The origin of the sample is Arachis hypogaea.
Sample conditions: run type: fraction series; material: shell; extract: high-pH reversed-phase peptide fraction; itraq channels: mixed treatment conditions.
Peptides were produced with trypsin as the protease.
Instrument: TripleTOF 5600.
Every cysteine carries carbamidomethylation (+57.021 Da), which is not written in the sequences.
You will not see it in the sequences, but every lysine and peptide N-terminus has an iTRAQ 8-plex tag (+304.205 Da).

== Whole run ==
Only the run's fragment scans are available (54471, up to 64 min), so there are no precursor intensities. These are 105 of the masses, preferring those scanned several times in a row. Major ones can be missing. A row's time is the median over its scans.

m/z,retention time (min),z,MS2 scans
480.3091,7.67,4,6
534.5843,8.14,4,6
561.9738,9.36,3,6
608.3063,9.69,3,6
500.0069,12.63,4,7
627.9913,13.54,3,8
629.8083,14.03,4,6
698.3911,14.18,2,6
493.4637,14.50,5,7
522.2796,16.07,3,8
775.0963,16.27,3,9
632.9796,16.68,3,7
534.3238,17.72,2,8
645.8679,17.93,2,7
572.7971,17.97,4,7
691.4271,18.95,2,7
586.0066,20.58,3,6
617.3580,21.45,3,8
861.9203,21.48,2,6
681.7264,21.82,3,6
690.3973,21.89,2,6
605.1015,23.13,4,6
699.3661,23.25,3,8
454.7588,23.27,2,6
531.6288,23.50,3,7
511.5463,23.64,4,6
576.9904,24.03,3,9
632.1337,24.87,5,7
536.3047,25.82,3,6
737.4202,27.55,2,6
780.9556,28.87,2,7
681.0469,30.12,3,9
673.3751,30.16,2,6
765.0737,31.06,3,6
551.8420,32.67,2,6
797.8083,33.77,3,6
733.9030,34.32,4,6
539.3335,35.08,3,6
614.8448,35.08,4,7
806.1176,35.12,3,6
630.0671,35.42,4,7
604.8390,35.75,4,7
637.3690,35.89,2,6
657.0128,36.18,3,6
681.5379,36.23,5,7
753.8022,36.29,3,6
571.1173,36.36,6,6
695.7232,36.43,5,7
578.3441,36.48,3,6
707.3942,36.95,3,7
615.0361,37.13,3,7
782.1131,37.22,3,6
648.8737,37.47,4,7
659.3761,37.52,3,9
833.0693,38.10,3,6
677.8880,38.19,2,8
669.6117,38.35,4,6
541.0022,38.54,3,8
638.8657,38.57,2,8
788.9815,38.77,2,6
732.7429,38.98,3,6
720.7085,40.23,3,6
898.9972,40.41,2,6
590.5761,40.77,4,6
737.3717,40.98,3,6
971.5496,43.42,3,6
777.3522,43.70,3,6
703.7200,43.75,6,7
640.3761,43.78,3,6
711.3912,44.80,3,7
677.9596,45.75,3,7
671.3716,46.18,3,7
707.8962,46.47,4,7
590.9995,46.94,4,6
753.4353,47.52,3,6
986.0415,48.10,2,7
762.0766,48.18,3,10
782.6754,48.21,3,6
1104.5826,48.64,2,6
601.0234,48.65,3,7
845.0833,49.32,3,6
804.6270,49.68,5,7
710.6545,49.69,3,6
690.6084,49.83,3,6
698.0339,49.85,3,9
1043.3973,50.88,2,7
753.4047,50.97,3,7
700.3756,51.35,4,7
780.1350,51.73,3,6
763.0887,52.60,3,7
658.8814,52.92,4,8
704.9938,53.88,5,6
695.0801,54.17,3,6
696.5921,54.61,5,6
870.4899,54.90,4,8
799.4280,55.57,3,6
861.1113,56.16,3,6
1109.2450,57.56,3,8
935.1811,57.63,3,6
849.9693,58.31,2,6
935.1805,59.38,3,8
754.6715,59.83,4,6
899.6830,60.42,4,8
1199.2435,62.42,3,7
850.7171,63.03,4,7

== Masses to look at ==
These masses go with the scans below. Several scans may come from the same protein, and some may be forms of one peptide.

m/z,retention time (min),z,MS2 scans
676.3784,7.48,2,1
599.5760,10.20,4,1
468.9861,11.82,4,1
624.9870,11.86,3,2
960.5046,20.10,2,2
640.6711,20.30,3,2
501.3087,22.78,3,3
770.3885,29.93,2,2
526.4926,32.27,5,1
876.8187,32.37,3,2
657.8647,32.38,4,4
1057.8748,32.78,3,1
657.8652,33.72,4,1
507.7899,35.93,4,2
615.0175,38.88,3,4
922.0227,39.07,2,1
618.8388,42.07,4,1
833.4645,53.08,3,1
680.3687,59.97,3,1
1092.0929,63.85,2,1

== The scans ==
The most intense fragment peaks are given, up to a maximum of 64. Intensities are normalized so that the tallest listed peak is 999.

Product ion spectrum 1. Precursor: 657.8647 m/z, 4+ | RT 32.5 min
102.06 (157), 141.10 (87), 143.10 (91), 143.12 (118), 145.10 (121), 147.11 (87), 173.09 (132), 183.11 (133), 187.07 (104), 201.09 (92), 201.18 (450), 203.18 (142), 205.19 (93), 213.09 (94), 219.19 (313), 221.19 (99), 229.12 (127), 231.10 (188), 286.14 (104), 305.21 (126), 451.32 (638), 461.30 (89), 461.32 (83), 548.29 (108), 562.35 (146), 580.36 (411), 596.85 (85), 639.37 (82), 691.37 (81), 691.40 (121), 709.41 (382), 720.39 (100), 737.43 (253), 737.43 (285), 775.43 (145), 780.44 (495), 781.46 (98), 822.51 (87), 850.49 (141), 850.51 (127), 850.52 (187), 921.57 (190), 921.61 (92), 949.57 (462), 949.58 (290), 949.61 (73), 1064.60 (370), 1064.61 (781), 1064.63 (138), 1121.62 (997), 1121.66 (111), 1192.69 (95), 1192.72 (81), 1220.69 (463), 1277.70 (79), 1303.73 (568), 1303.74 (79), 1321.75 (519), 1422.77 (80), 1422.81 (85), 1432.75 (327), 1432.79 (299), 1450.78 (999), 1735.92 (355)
Annotated peaks: imm. E at 102.06; internal AE-CO at 173.09; internal EG at 187.07; internal AE at 201.09; internal TE-H2O at 213.09; internal EV at 229.12; internal TE at 231.10; internal VEG at 286.14; tag ion at 305.21; y1 at 451.32; y2-H2O at 562.35; y2 at 580.36; y3 at 709.41; b3 at 737.43; b11^2 at 775.43; y4 at 780.44; a4 at 822.51; b4 at 850.51; b5 at 949.58; b6 at 1064.61; b7 at 1121.62; b8 at 1220.69; b9-H2O at 1303.73; b9 at 1321.75; b10 at 1450.78; b13 at 1735.92
Best match: RFEIVN[+0.9840]GVTEVEGIAEEK
Probability: 0.99

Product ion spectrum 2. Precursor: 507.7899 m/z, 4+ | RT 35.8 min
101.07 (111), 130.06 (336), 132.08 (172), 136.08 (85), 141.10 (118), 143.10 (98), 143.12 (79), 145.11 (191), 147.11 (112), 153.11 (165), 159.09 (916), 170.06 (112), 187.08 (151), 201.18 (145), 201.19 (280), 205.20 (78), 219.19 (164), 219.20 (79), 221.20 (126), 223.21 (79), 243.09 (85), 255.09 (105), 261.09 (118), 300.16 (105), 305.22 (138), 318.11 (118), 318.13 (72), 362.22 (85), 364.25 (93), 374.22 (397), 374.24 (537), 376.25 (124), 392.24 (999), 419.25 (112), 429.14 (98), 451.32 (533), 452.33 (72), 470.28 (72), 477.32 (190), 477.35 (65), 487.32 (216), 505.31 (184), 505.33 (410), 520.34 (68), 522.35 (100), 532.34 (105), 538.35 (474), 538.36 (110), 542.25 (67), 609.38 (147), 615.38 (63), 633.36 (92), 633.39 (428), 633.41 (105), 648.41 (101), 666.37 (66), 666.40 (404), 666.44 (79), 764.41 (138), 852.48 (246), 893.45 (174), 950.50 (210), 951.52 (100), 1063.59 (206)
Annotated peaks: imm. W at 159.09; internal ME at 261.09; internal EGL at 300.16; a1 at 364.25; b1 at 392.24; y1 at 451.32; internal GLLW at 470.28; a2 at 477.32; b2-H2O at 487.32; b2 at 505.33; y2-H2O at 520.34; y2 at 538.35; y3 at 609.38; b3-H2O at 615.38; b3 at 633.39; y4-H2O at 648.41; y4 at 666.40; y5 at 852.48; b5 at 893.45; b6 at 950.50; b7 at 1063.59
Best match: SIQMEGLLWGASK
Probability: 0.99

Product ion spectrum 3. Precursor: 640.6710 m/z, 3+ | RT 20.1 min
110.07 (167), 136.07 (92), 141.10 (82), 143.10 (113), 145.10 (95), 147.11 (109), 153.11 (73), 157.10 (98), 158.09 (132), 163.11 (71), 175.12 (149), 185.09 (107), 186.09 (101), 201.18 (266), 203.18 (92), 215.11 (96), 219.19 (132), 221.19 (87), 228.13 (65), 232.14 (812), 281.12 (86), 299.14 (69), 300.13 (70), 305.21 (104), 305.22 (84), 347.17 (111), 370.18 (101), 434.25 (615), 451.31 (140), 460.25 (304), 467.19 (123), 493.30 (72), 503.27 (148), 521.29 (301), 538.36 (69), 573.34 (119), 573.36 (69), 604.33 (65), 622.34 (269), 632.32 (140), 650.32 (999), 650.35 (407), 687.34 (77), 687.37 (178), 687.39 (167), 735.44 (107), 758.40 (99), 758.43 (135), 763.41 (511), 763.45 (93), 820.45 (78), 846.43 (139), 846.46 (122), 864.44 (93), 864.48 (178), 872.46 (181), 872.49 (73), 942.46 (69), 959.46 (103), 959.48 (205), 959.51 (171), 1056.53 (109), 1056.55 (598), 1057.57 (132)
Annotated peaks: internal PS-CO at 157.10; y1-NH3 at 158.09; y1 at 175.12; internal PS at 185.09; internal NA at 186.09; y2-NH3 at 215.11; internal NI at 228.13; y2 at 232.14; internal NAN at 300.13; y3 at 347.17; b1 at 434.25; y4 at 460.25; a2 at 493.30; b2-H2O at 503.27; b2 at 521.29; y5 at 573.34; a3 at 622.34; b3-H2O at 632.32; b3 at 650.32; y6 at 687.37; y7 at 758.40; b4 at 763.41; b5-H2O at 846.46; b5 at 864.48; y8 at 872.46; y9-NH3 at 942.46; y9 at 959.48; y10 at 1056.55
Best match: ESELTPSNANILDGR
Probability: 0.99

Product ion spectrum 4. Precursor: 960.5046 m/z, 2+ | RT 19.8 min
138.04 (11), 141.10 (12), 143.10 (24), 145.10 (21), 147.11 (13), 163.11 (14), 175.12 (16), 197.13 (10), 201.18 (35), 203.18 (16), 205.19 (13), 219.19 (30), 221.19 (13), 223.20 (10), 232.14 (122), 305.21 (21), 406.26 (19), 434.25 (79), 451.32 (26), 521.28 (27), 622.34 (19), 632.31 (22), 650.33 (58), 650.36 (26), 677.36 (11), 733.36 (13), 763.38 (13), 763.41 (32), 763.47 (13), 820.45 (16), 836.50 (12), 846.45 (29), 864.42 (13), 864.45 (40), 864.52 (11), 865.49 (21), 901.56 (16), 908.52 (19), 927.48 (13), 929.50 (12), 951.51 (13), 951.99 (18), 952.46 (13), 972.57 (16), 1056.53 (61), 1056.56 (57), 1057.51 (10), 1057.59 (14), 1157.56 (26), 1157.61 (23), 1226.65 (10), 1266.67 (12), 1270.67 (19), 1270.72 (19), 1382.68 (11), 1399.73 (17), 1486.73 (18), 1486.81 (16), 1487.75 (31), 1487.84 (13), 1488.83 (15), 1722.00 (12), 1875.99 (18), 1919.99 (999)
Same neutral mass as scan 3, at another charge and at about the same time. Shared peaks include scan 3's b1, b2, b3, b4, y1, y2 and y10.
Annotated peaks: y1 at 175.12; y2 at 232.14; tag ion at 305.21; a1 at 406.26; b1 at 434.25; b2 at 521.28; a3 at 622.34; b3-H2O at 632.31; b3 at 650.33; b4 at 763.41; b5-H2O at 846.45; b5 at 864.45; p-H2O^2 at 951.51; p-NH3^2 at 951.99; y10 at 1056.53; y11 at 1157.61; y12 at 1270.67; y13-NH3 at 1382.68; y13 at 1399.73; y14 at 1486.73; p at 1919.99
Best match: ESELTPSNANILDGR
Probability: 0.99

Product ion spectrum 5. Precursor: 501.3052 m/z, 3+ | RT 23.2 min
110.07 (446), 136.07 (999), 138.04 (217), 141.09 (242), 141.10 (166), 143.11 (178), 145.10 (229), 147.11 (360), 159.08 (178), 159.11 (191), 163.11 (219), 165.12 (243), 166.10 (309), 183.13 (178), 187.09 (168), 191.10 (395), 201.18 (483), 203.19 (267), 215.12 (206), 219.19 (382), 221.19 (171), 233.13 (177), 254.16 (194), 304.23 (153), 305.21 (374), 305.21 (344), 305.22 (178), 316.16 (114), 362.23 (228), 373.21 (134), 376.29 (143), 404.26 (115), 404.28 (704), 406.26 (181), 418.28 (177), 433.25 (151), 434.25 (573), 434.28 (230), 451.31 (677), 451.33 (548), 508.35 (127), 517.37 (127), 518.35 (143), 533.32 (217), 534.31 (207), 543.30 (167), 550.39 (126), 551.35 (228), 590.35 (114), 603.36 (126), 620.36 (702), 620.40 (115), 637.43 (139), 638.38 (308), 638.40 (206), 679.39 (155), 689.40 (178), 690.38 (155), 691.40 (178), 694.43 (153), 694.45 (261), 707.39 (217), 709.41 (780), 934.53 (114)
Annotated peaks: tag ion at 305.21; a1 at 376.29; b1 at 404.28; y1 at 451.31; y2 at 550.39; b2 at 551.35; b3-H2O at 620.36; y3-NH3 at 620.40; y3 at 637.43; b3 at 638.38; b4-H2O at 691.40; y4 at 694.43; b4 at 709.41; b7-H2O at 934.53
Best match: VFSAVGSVK
Probability: 0.90

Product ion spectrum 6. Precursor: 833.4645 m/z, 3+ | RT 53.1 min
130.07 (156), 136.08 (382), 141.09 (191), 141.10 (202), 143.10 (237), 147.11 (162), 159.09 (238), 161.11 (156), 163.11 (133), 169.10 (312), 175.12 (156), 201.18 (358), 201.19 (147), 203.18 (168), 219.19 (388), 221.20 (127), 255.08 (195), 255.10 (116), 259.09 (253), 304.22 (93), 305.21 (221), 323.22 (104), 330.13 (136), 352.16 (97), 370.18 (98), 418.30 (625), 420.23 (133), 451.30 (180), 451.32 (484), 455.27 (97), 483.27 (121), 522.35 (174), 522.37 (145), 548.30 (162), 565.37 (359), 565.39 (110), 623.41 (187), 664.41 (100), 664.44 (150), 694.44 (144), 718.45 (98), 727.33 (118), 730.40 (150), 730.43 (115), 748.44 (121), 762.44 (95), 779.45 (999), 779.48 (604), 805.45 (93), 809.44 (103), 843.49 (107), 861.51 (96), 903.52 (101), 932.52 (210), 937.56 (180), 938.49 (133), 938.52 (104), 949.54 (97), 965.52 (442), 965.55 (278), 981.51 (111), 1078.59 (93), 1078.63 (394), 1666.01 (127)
Annotated peaks: imm. W at 159.09; tag ion at 305.21; b1 at 418.30; y1 at 451.32; y2 at 522.35; b2 at 565.37; y3 at 623.41; b3 at 664.44; y4 at 694.44; b4 at 779.45; y6 at 938.52; b5 at 965.55; b6 at 1078.63
Best match: LFVDWIPASNLEDATAK
Probability: 0.99

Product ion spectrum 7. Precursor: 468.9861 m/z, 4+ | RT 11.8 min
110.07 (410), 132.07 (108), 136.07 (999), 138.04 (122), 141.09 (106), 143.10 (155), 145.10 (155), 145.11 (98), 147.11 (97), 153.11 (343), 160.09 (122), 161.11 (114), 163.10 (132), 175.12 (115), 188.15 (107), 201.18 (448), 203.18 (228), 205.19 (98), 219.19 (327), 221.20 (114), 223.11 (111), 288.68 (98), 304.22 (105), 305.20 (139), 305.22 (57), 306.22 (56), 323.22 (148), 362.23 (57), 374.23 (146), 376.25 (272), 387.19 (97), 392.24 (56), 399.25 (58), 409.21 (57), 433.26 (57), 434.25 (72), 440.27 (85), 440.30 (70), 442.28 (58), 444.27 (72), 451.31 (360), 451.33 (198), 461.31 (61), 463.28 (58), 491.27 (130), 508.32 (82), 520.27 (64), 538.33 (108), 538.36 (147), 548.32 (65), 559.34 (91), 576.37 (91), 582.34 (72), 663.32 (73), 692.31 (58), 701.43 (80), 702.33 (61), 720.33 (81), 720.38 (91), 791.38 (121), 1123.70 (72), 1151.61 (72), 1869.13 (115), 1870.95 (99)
Annotated peaks: imm. Y at 136.07; b1 at 376.25; y1 at 451.33; a2 at 463.28; b2 at 491.27; y2 at 538.36; b4 at 663.32; b5-H2O at 702.33; b6 at 791.38
Best match: AN[+0.9840]GDGAMSYYSK
Probability: 0.70

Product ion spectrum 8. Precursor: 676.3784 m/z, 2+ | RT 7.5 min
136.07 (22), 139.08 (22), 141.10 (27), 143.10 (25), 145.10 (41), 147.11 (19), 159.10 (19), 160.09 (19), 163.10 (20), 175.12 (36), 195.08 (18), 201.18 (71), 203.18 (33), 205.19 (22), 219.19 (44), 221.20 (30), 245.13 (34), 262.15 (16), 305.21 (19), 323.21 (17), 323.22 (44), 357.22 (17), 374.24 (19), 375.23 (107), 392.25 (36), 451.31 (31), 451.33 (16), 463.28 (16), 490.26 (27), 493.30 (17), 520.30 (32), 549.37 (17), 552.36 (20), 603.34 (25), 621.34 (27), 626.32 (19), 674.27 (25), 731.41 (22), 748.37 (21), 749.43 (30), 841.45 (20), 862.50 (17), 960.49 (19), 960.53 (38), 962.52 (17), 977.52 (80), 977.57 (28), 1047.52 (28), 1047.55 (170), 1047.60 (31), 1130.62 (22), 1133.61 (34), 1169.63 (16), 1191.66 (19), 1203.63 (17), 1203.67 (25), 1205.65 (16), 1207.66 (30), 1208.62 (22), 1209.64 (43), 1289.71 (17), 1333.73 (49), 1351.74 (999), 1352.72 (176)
Annotated peaks: y1 at 175.12; y2-NH3 at 245.13; y2 at 262.15; y3-H2O at 357.22; y3 at 375.23; b1 at 392.25; y4 at 490.26; b2 at 493.30; y5 at 603.34; y6 at 731.41; b4 at 749.43; y7-H2O at 841.45; b5 at 862.50; b6-NH3 at 960.49; y8 at 960.53; b6 at 977.52
Best match: STQQIDISR
Probability: 0.99

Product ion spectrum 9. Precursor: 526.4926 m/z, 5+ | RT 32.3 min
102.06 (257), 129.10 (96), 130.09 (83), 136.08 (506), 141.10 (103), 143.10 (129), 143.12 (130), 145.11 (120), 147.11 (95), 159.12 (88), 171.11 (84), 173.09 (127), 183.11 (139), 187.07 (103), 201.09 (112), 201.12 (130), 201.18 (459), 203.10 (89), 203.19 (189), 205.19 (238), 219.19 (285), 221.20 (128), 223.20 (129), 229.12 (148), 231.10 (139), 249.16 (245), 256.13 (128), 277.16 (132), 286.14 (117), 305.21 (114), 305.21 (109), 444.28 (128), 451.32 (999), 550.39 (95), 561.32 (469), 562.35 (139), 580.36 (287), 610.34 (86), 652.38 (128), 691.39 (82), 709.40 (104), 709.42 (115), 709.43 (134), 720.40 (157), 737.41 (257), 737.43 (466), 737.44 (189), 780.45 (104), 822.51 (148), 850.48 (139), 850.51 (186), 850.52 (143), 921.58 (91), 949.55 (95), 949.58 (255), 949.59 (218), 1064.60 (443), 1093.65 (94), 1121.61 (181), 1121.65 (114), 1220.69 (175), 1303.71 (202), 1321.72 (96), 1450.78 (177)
Same neutral mass as scan 1, at another charge and at about the same time. The peaks in common include that scan's b6, b7, b8, b10, y1, y2, y3 and y4.
Annotated peaks: imm. E at 102.06; internal GI-CO at 143.12; internal GI at 171.11; internal AE-CO at 173.09; internal VT-H2O at 183.11; internal EG at 187.07; internal AE at 201.09; internal VT at 201.12; internal TE-CO at 203.10; internal TE at 231.10; y1 at 451.32; b7^2 at 561.32; y2-H2O at 562.35; y2 at 580.36; y3-H2O at 691.39; y3 at 709.40; a3 at 709.43; b3-NH3 at 720.40; b3 at 737.43; y4 at 780.45; a4 at 822.51; b4 at 850.51; a5 at 921.58; b5 at 949.58; b6 at 1064.60; b7 at 1121.61; b8 at 1220.69; b10 at 1450.78
Best match: RFEIVN[+0.9840]GVTEVEGIAEEK
Probability: 0.98

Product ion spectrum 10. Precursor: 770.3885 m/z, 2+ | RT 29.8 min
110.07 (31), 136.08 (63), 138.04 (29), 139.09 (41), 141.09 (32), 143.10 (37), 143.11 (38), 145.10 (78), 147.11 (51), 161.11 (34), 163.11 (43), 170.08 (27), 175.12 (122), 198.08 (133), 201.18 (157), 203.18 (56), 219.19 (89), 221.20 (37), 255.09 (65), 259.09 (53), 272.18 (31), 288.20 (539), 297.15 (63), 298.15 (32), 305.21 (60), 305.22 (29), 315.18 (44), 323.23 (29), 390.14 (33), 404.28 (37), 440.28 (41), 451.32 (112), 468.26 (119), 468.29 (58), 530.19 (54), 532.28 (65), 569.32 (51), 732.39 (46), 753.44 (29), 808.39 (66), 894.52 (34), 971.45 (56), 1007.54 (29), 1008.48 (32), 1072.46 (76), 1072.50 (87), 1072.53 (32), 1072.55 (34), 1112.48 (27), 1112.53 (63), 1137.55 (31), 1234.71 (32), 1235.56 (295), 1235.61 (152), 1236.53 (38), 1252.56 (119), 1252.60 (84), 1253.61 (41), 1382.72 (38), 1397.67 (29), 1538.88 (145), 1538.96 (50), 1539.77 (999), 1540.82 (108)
Annotated peaks: imm. Y at 136.08; y1 at 175.12; y2 at 288.20; a1 at 440.28; y4 at 532.28; b2 at 569.32; b3 at 732.39; y6 at 808.39; y7 at 971.45; y8 at 1072.50; b6 at 1137.55; b7 at 1252.56; p at 1539.77
Best match: YTYFEEDLR
Probability: 0.99

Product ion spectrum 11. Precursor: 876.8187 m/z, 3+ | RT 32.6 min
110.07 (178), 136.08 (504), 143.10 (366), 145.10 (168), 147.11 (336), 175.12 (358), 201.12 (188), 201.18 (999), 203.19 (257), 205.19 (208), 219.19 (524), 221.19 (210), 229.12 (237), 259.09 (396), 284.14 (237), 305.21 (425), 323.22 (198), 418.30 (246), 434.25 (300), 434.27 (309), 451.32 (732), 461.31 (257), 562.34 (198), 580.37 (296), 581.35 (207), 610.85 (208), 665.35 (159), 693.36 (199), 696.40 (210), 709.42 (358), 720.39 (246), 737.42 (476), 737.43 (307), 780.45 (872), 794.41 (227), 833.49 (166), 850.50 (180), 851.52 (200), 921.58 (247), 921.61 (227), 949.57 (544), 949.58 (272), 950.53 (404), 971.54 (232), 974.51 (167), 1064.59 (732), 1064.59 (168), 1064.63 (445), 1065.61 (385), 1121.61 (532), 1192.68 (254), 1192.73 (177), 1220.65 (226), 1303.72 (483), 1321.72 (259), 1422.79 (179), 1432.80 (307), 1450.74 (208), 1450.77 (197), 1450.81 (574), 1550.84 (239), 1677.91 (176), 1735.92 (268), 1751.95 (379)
The same neutral mass as scan 1, in a different charge state and at about the same time. The peaks in common include scan 1's b6, b7, b9, b10, b13, y1, y2 and y4.
Annotated peaks: y1 at 451.32; b1 at 461.31; y2-H2O at 562.34; y2 at 580.37; b8^2 at 610.85; a3 at 709.42; b3-NH3 at 720.39; b3 at 737.42; y4 at 780.45; b4-NH3 at 833.49; b4 at 850.50; a5 at 921.58; b5 at 949.58; y6 at 950.53; b6 at 1064.59; b7 at 1121.61; b9-H2O at 1303.72; b9 at 1321.72; a10 at 1422.79; b10-H2O at 1432.80; b10 at 1450.77; b13 at 1735.92
Best match: RFEIVN[+0.9840]GVTEVEGIAEEK
Probability: 0.99

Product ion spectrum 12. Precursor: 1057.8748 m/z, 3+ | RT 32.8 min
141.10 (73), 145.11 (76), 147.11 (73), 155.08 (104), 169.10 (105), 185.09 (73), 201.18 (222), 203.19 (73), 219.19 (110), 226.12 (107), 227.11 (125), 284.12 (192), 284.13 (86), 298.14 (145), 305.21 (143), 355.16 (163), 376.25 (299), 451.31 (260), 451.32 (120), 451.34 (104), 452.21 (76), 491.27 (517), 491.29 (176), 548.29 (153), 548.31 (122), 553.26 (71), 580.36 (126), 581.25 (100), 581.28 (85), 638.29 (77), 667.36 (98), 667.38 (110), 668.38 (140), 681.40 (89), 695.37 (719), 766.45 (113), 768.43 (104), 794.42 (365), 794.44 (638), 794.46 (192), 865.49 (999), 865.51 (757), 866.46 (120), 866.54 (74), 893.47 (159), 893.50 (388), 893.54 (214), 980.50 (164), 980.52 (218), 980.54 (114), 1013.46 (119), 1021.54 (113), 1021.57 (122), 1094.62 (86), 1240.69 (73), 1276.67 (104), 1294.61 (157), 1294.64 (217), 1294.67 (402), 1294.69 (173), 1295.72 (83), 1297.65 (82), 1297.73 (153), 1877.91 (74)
Annotated peaks: internal GP at 155.08; internal PA at 169.10; internal PS at 185.09; internal GPA at 226.12; internal PEG at 284.12; internal PAE at 298.14; tag ion at 305.21; internal EGPA at 355.16; b1 at 376.25; y1 at 451.32; internal PEGPA at 452.21; b2 at 491.27; b3 at 548.29; y2 at 580.36; internal PEGPAE at 581.25; y3 at 681.40; b4 at 695.37; y4 at 768.43; b5 at 794.44; y5 at 865.49; b6 at 893.50; y6 at 980.52; b7 at 1021.57; y8 at 1240.69; b10-H2O at 1276.67; b10 at 1294.67; y15 at 1877.91
Best match: ADGFVVQTGDPEGPAEGFIDPSTEK
Probability: 0.99

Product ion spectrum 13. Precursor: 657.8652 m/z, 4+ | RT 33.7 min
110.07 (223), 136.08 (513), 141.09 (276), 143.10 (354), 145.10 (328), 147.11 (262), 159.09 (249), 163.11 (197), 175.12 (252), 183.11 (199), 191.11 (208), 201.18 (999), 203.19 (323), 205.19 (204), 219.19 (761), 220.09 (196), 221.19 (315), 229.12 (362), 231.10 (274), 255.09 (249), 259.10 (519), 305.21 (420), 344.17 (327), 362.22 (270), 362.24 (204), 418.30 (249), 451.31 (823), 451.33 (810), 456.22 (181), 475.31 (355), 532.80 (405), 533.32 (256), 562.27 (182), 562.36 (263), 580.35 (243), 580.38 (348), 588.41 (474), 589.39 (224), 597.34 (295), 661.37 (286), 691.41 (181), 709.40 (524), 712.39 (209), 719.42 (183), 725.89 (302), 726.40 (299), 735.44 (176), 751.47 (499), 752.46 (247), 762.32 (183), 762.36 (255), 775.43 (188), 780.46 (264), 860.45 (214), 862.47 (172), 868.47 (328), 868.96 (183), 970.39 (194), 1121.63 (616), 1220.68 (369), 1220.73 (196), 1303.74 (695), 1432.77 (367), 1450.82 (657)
Same precursor as scan 1. Recurring here: that scan's b7, b8, b11^2, y1, y2 and y3.
Annotated peaks: y1 at 451.31; b6^2 at 532.80; y2 at 580.35; a2 at 580.38; b9^2 at 661.37; y3 at 709.40; b3-H2O at 719.42; b10^2 at 725.89; b11^2 at 775.43; b13^2 at 868.47; b7 at 1121.63; b8 at 1220.68; b9-H2O at 1303.74; b10-H2O at 1432.77
Best match: RFEIVN[+0.9840]GVTEVEGIAEEK
Probability: 0.90

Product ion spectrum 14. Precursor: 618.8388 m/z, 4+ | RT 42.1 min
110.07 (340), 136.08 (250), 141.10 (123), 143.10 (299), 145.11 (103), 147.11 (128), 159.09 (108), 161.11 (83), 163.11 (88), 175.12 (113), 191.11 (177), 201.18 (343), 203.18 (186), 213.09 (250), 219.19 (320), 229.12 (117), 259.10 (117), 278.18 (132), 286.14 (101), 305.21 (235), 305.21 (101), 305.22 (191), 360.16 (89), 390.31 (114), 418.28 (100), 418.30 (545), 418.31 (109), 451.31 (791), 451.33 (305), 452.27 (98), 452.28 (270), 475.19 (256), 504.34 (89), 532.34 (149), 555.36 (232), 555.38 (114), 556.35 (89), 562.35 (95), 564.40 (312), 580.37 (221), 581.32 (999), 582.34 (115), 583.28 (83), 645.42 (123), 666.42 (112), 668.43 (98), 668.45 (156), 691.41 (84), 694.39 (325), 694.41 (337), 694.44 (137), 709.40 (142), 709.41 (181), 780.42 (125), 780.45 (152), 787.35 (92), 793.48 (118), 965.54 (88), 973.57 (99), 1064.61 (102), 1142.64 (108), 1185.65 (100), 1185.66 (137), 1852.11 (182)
Compared with scan 9, the neutral mass is about 156.10 Da lighter. Shared peaks include scan 9's y1, y2, y3 and y4. Moved by the same mass: scan 9's b3 to 581.32 (b2 here), b4 to 694.41 (b3 here), b5 to 793.48 (b4 here).
Annotated peaks: internal VEG at 286.14; tag ion at 305.21; y1 at 451.31; b1 at 452.28; y2-H2O at 562.35; y2 at 580.37; b2 at 581.32; a3 at 666.42; b3 at 694.41; y3 at 709.40; y4 at 780.45; b4 at 793.48
Best match: FEIVN[+0.9840]GVTEVEGIAEEK
Probability: 0.85

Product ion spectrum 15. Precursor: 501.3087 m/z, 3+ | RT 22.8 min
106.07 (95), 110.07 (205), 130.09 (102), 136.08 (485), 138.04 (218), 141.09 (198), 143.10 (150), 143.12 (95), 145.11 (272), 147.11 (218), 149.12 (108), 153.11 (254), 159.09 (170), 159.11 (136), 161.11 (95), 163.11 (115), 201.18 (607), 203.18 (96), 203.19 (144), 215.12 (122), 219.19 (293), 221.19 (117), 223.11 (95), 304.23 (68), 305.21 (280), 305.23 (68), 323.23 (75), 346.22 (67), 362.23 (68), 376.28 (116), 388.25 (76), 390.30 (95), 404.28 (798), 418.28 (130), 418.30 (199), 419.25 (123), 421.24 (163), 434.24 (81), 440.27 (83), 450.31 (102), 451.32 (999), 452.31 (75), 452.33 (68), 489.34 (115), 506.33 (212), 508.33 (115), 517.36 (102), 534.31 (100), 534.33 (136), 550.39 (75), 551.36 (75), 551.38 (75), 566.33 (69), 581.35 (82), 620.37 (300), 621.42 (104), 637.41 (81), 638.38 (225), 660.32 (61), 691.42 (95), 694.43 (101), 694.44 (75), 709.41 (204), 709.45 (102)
Same precursor as scan 5 and at about the same time. The peaks in common include scan 5's b1, b2, b3, b4, y1, y2, y3 and y4.
Annotated peaks: y5-H2O^2 at 388.25; b1 at 404.28; y1 at 451.32; y2 at 550.39; b2 at 551.36; b3-H2O at 620.37; y3 at 637.41; b3 at 638.38; y4 at 694.44; b4 at 709.41
Best match: VFSAVGSVK
Probability: 0.99

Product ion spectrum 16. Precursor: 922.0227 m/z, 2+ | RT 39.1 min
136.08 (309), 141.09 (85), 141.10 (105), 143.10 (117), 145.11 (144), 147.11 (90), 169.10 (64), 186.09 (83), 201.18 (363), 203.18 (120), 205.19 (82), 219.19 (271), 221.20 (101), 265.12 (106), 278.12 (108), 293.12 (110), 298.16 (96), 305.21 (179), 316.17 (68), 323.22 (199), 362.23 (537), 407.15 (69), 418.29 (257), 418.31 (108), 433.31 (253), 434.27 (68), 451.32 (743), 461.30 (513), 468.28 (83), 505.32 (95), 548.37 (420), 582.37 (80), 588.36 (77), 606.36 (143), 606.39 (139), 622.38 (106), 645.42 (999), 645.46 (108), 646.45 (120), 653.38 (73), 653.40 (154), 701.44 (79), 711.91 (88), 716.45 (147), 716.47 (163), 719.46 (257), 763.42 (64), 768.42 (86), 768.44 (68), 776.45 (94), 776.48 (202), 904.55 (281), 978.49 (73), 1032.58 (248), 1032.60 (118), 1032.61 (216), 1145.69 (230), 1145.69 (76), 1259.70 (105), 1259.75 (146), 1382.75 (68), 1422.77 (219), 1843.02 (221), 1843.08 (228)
Annotated peaks: tag ion at 305.21; internal PAF at 316.17; b1 at 362.23; a2 at 433.31; y1 at 451.32; b2 at 461.30; y2 at 582.37; y3 at 653.40; y4 at 768.42; b5 at 776.45; y9 at 1382.75
Best match: GVPAFWLN[+0.9840]AMK
Probability: 0.99

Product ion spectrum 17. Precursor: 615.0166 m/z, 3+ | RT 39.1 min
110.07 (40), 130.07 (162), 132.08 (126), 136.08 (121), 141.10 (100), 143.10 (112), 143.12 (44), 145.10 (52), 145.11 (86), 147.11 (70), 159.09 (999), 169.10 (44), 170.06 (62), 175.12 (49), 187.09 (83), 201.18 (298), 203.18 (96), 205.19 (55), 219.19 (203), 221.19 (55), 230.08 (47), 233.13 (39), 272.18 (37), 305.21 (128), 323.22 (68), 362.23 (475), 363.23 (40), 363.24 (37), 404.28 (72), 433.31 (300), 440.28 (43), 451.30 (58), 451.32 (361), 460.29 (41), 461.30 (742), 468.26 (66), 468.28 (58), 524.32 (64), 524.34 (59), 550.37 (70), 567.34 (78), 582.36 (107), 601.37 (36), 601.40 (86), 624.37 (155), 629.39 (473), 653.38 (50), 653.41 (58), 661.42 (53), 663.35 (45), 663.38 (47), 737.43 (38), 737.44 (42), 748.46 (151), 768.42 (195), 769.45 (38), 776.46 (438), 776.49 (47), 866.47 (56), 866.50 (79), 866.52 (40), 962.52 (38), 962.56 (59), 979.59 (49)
The same neutral mass as scan 16, in a different charge state and at about the same time. The peaks in common include that scan's b1, b2, b5, y1, y2, y3 and y4.
Annotated peaks: imm. W at 159.09; internal PA at 169.10; tag ion at 305.21; b1 at 362.23; a2 at 433.31; y1 at 451.32; b2 at 461.30; y2 at 582.36; a4 at 601.40; b4 at 629.39; y3 at 653.41; a5 at 748.46; y4 at 768.42; b5 at 776.46; b6 at 962.56
Best match: GVPAFWLN[+0.9840]AMK
Probability: 0.99

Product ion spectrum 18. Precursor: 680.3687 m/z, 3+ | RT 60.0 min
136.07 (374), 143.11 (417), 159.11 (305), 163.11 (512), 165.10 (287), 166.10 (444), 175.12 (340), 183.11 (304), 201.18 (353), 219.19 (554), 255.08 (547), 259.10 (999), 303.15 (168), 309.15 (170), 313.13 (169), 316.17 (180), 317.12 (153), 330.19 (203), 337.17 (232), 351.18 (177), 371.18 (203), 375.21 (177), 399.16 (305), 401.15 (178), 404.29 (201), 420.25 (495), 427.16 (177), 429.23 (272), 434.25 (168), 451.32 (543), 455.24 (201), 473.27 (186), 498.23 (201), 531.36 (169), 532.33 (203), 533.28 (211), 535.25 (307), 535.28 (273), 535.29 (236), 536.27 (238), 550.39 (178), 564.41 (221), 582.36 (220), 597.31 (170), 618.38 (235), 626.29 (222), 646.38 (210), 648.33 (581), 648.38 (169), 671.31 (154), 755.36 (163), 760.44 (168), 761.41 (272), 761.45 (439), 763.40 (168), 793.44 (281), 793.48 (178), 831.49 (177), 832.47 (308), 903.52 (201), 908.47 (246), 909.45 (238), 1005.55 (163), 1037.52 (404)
Annotated peaks: y1 at 175.12; b1 at 420.25; y4 at 533.28; b2 at 535.28; y5 at 646.38; b4 at 761.45; y6 at 793.44; b5 at 832.47; b6 at 903.52; y7 at 908.47; y8 at 1037.52
Best match: DDILAAVEN[+0.9840]FLNLMR
Probability: 0.98

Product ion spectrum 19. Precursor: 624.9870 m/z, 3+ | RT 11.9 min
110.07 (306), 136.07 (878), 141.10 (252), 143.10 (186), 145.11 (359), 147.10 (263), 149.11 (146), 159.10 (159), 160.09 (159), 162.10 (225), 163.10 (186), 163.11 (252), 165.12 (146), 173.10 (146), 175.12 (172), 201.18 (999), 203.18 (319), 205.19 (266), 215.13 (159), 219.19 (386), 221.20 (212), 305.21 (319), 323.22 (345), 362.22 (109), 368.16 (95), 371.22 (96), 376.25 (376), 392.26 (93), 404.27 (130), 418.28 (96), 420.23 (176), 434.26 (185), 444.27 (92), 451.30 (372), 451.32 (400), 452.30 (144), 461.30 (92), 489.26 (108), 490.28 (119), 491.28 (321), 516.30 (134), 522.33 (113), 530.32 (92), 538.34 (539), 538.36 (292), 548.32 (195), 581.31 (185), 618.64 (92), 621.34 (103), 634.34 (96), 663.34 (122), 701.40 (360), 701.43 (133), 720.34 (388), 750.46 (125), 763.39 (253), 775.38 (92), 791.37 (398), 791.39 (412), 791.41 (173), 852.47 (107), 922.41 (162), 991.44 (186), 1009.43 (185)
Annotated peaks: imm. Y at 136.07; tag ion at 305.21; b1 at 376.25; y1 at 451.32; b2 at 491.28; y2 at 538.34; y3 at 701.40; b5 at 720.34; a6 at 763.39; b6 at 791.39; b7 at 922.41; b8-H2O at 991.44; b8 at 1009.43
Best match: AN[+0.9840]GDGAMSYYSK
Probability: 0.90

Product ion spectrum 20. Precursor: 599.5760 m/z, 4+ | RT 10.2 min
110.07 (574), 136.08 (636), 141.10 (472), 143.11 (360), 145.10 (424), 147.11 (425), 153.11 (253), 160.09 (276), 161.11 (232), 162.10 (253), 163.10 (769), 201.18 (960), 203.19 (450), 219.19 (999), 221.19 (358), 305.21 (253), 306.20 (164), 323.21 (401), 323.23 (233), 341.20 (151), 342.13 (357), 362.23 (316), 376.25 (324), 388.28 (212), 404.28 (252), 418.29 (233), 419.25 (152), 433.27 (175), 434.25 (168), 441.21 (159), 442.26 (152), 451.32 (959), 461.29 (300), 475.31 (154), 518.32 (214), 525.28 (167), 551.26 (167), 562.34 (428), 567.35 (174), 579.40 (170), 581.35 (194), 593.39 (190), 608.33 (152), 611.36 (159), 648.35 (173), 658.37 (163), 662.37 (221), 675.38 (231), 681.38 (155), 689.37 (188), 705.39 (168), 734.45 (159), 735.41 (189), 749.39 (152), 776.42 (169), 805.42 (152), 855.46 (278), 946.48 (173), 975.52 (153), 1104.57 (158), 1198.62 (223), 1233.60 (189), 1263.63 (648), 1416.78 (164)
Annotated peaks: imm. H at 110.07; b1 at 404.28; y1 at 451.32; b2 at 518.32; b7^2 at 525.28; y2-NH3 at 562.34; b5 at 855.46; b9 at 1263.63
Best match: VNHEAHGVDIPEDVQK
Probability: 0.90

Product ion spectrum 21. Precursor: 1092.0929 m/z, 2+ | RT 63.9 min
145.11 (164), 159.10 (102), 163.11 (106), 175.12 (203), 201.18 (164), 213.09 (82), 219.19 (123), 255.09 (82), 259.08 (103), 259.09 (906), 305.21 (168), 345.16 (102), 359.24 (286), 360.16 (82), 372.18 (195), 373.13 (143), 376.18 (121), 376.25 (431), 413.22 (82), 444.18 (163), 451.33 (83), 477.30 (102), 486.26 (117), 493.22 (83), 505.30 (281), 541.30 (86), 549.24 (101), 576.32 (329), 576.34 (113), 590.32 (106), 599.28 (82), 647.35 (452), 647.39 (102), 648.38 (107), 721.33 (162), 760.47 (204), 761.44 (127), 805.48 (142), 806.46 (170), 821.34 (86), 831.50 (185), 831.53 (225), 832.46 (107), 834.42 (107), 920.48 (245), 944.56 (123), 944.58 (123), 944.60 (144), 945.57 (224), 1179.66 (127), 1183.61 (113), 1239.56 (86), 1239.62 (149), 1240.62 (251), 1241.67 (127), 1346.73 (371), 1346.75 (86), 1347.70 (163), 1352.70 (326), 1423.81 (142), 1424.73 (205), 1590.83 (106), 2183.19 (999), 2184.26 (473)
Annotated peaks: y1 at 175.12; y3 at 359.24; b1 at 376.25; a2 at 477.30; b2 at 505.30; b3 at 576.32; b4 at 647.35; b6 at 831.50; y8 at 920.48; b7 at 944.56; y11 at 1239.62; y12 at 1352.70; y15-NH3 at 1590.83
Best match: AEAAIAIGFDDFIADALR
Probability: 0.99

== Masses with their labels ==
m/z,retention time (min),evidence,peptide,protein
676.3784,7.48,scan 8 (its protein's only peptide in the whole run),STQQIDISR,Leucine-rich repeat-containing N-terminal plant-type domain-containing protein (A0A445CL92) (rests on one peptide)
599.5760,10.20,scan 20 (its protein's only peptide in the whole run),VNHEAHGVDIPEDVQK,3-deoxy-manno-octulosonate cytidylyltransferase (A0A444Y4J8) (rests on one peptide)
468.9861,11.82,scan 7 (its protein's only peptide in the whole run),AN[+0.9840]GDGAMSYYSK (uncertain),"O-methyltransferase domain-containing protein (A0A444X5Q8), if the peptide is right (rests on one peptide)"
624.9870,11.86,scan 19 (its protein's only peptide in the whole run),AN[+0.9840]GDGAMSYYSK,O-methyltransferase domain-containing protein (A0A444X5Q8) (rests on one peptide)
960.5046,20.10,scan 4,ESELTPSNANILDGR,peptidylprolyl isomerase (A0A444Z235)
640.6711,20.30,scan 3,ESELTPSNANILDGR,peptidylprolyl isomerase (A0A444Z235)
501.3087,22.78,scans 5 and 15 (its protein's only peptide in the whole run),VFSAVGSVK,HTH La-type RNA-binding domain-containing protein (A0A444YLL4) (rests on one peptide)
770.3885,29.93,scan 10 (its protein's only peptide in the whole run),YTYFEEDLR,glutathione transferase (A0A445EB84) (rests on one peptide)
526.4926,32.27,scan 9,RFEIVN[+0.9840]GVTEVEGIAEEK,Nucleosome assembly protein (A0A445EPA3)
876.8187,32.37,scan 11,RFEIVN[+0.9840]GVTEVEGIAEEK,Nucleosome assembly protein (A0A445EPA3)
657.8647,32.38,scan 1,RFEIVN[+0.9840]GVTEVEGIAEEK,Nucleosome assembly protein (A0A445EPA3)
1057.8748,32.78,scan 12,ADGFVVQTGDPEGPAEGFIDPSTEK,peptidylprolyl isomerase (A0A444Z235)
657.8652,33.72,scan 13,RFEIVN[+0.9840]GVTEVEGIAEEK,Nucleosome assembly protein (A0A445EPA3)
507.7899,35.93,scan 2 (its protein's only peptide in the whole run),SIQMEGLLWGASK,Translation elongation factor EF1B beta/delta subunit guanine nucleotide exchange domain-containing protein (A0A445A9D0) (rests on one peptide)
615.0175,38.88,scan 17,GVPAFWLN[+0.9840]AMK,Nucleosome assembly protein (A0A445EPA3)
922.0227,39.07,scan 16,GVPAFWLN[+0.9840]AMK,Nucleosome assembly protein (A0A445EPA3)
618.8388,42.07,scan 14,FEIVN[+0.9840]GVTEVEGIAEEK,Nucleosome assembly protein (A0A445EPA3)
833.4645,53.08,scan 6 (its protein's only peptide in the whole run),LFVDWIPASNLEDATAK,CTP synthase (A0A445EUK3) (rests on one peptide)
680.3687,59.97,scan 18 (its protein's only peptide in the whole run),DDILAAVEN[+0.9840]FLNLMR,Glycosyl hydrolase family 13 catalytic domain-containing protein (A0A445BGR2) (rests on one peptide)
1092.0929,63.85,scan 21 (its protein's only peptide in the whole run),AEAAIAIGFDDFIADALR,Guanine deaminase (A0A6B9V896) (rests on one peptide)

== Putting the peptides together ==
- Scans 1, 9, 11, 13, 14, 16 and 17: 3 peptides of Nucleosome assembly protein (Ahy_A01g001634, A0A445EPA3). These scans cover residues 94-111 and 122-132 of its 357 residues.
- Scans 3, 4 and 12: 2 peptides of peptidylprolyl isomerase (Ahy_B05g075808, A0A444Z235). These scans cover residues 391-415 and 479-493 of its 537 residues.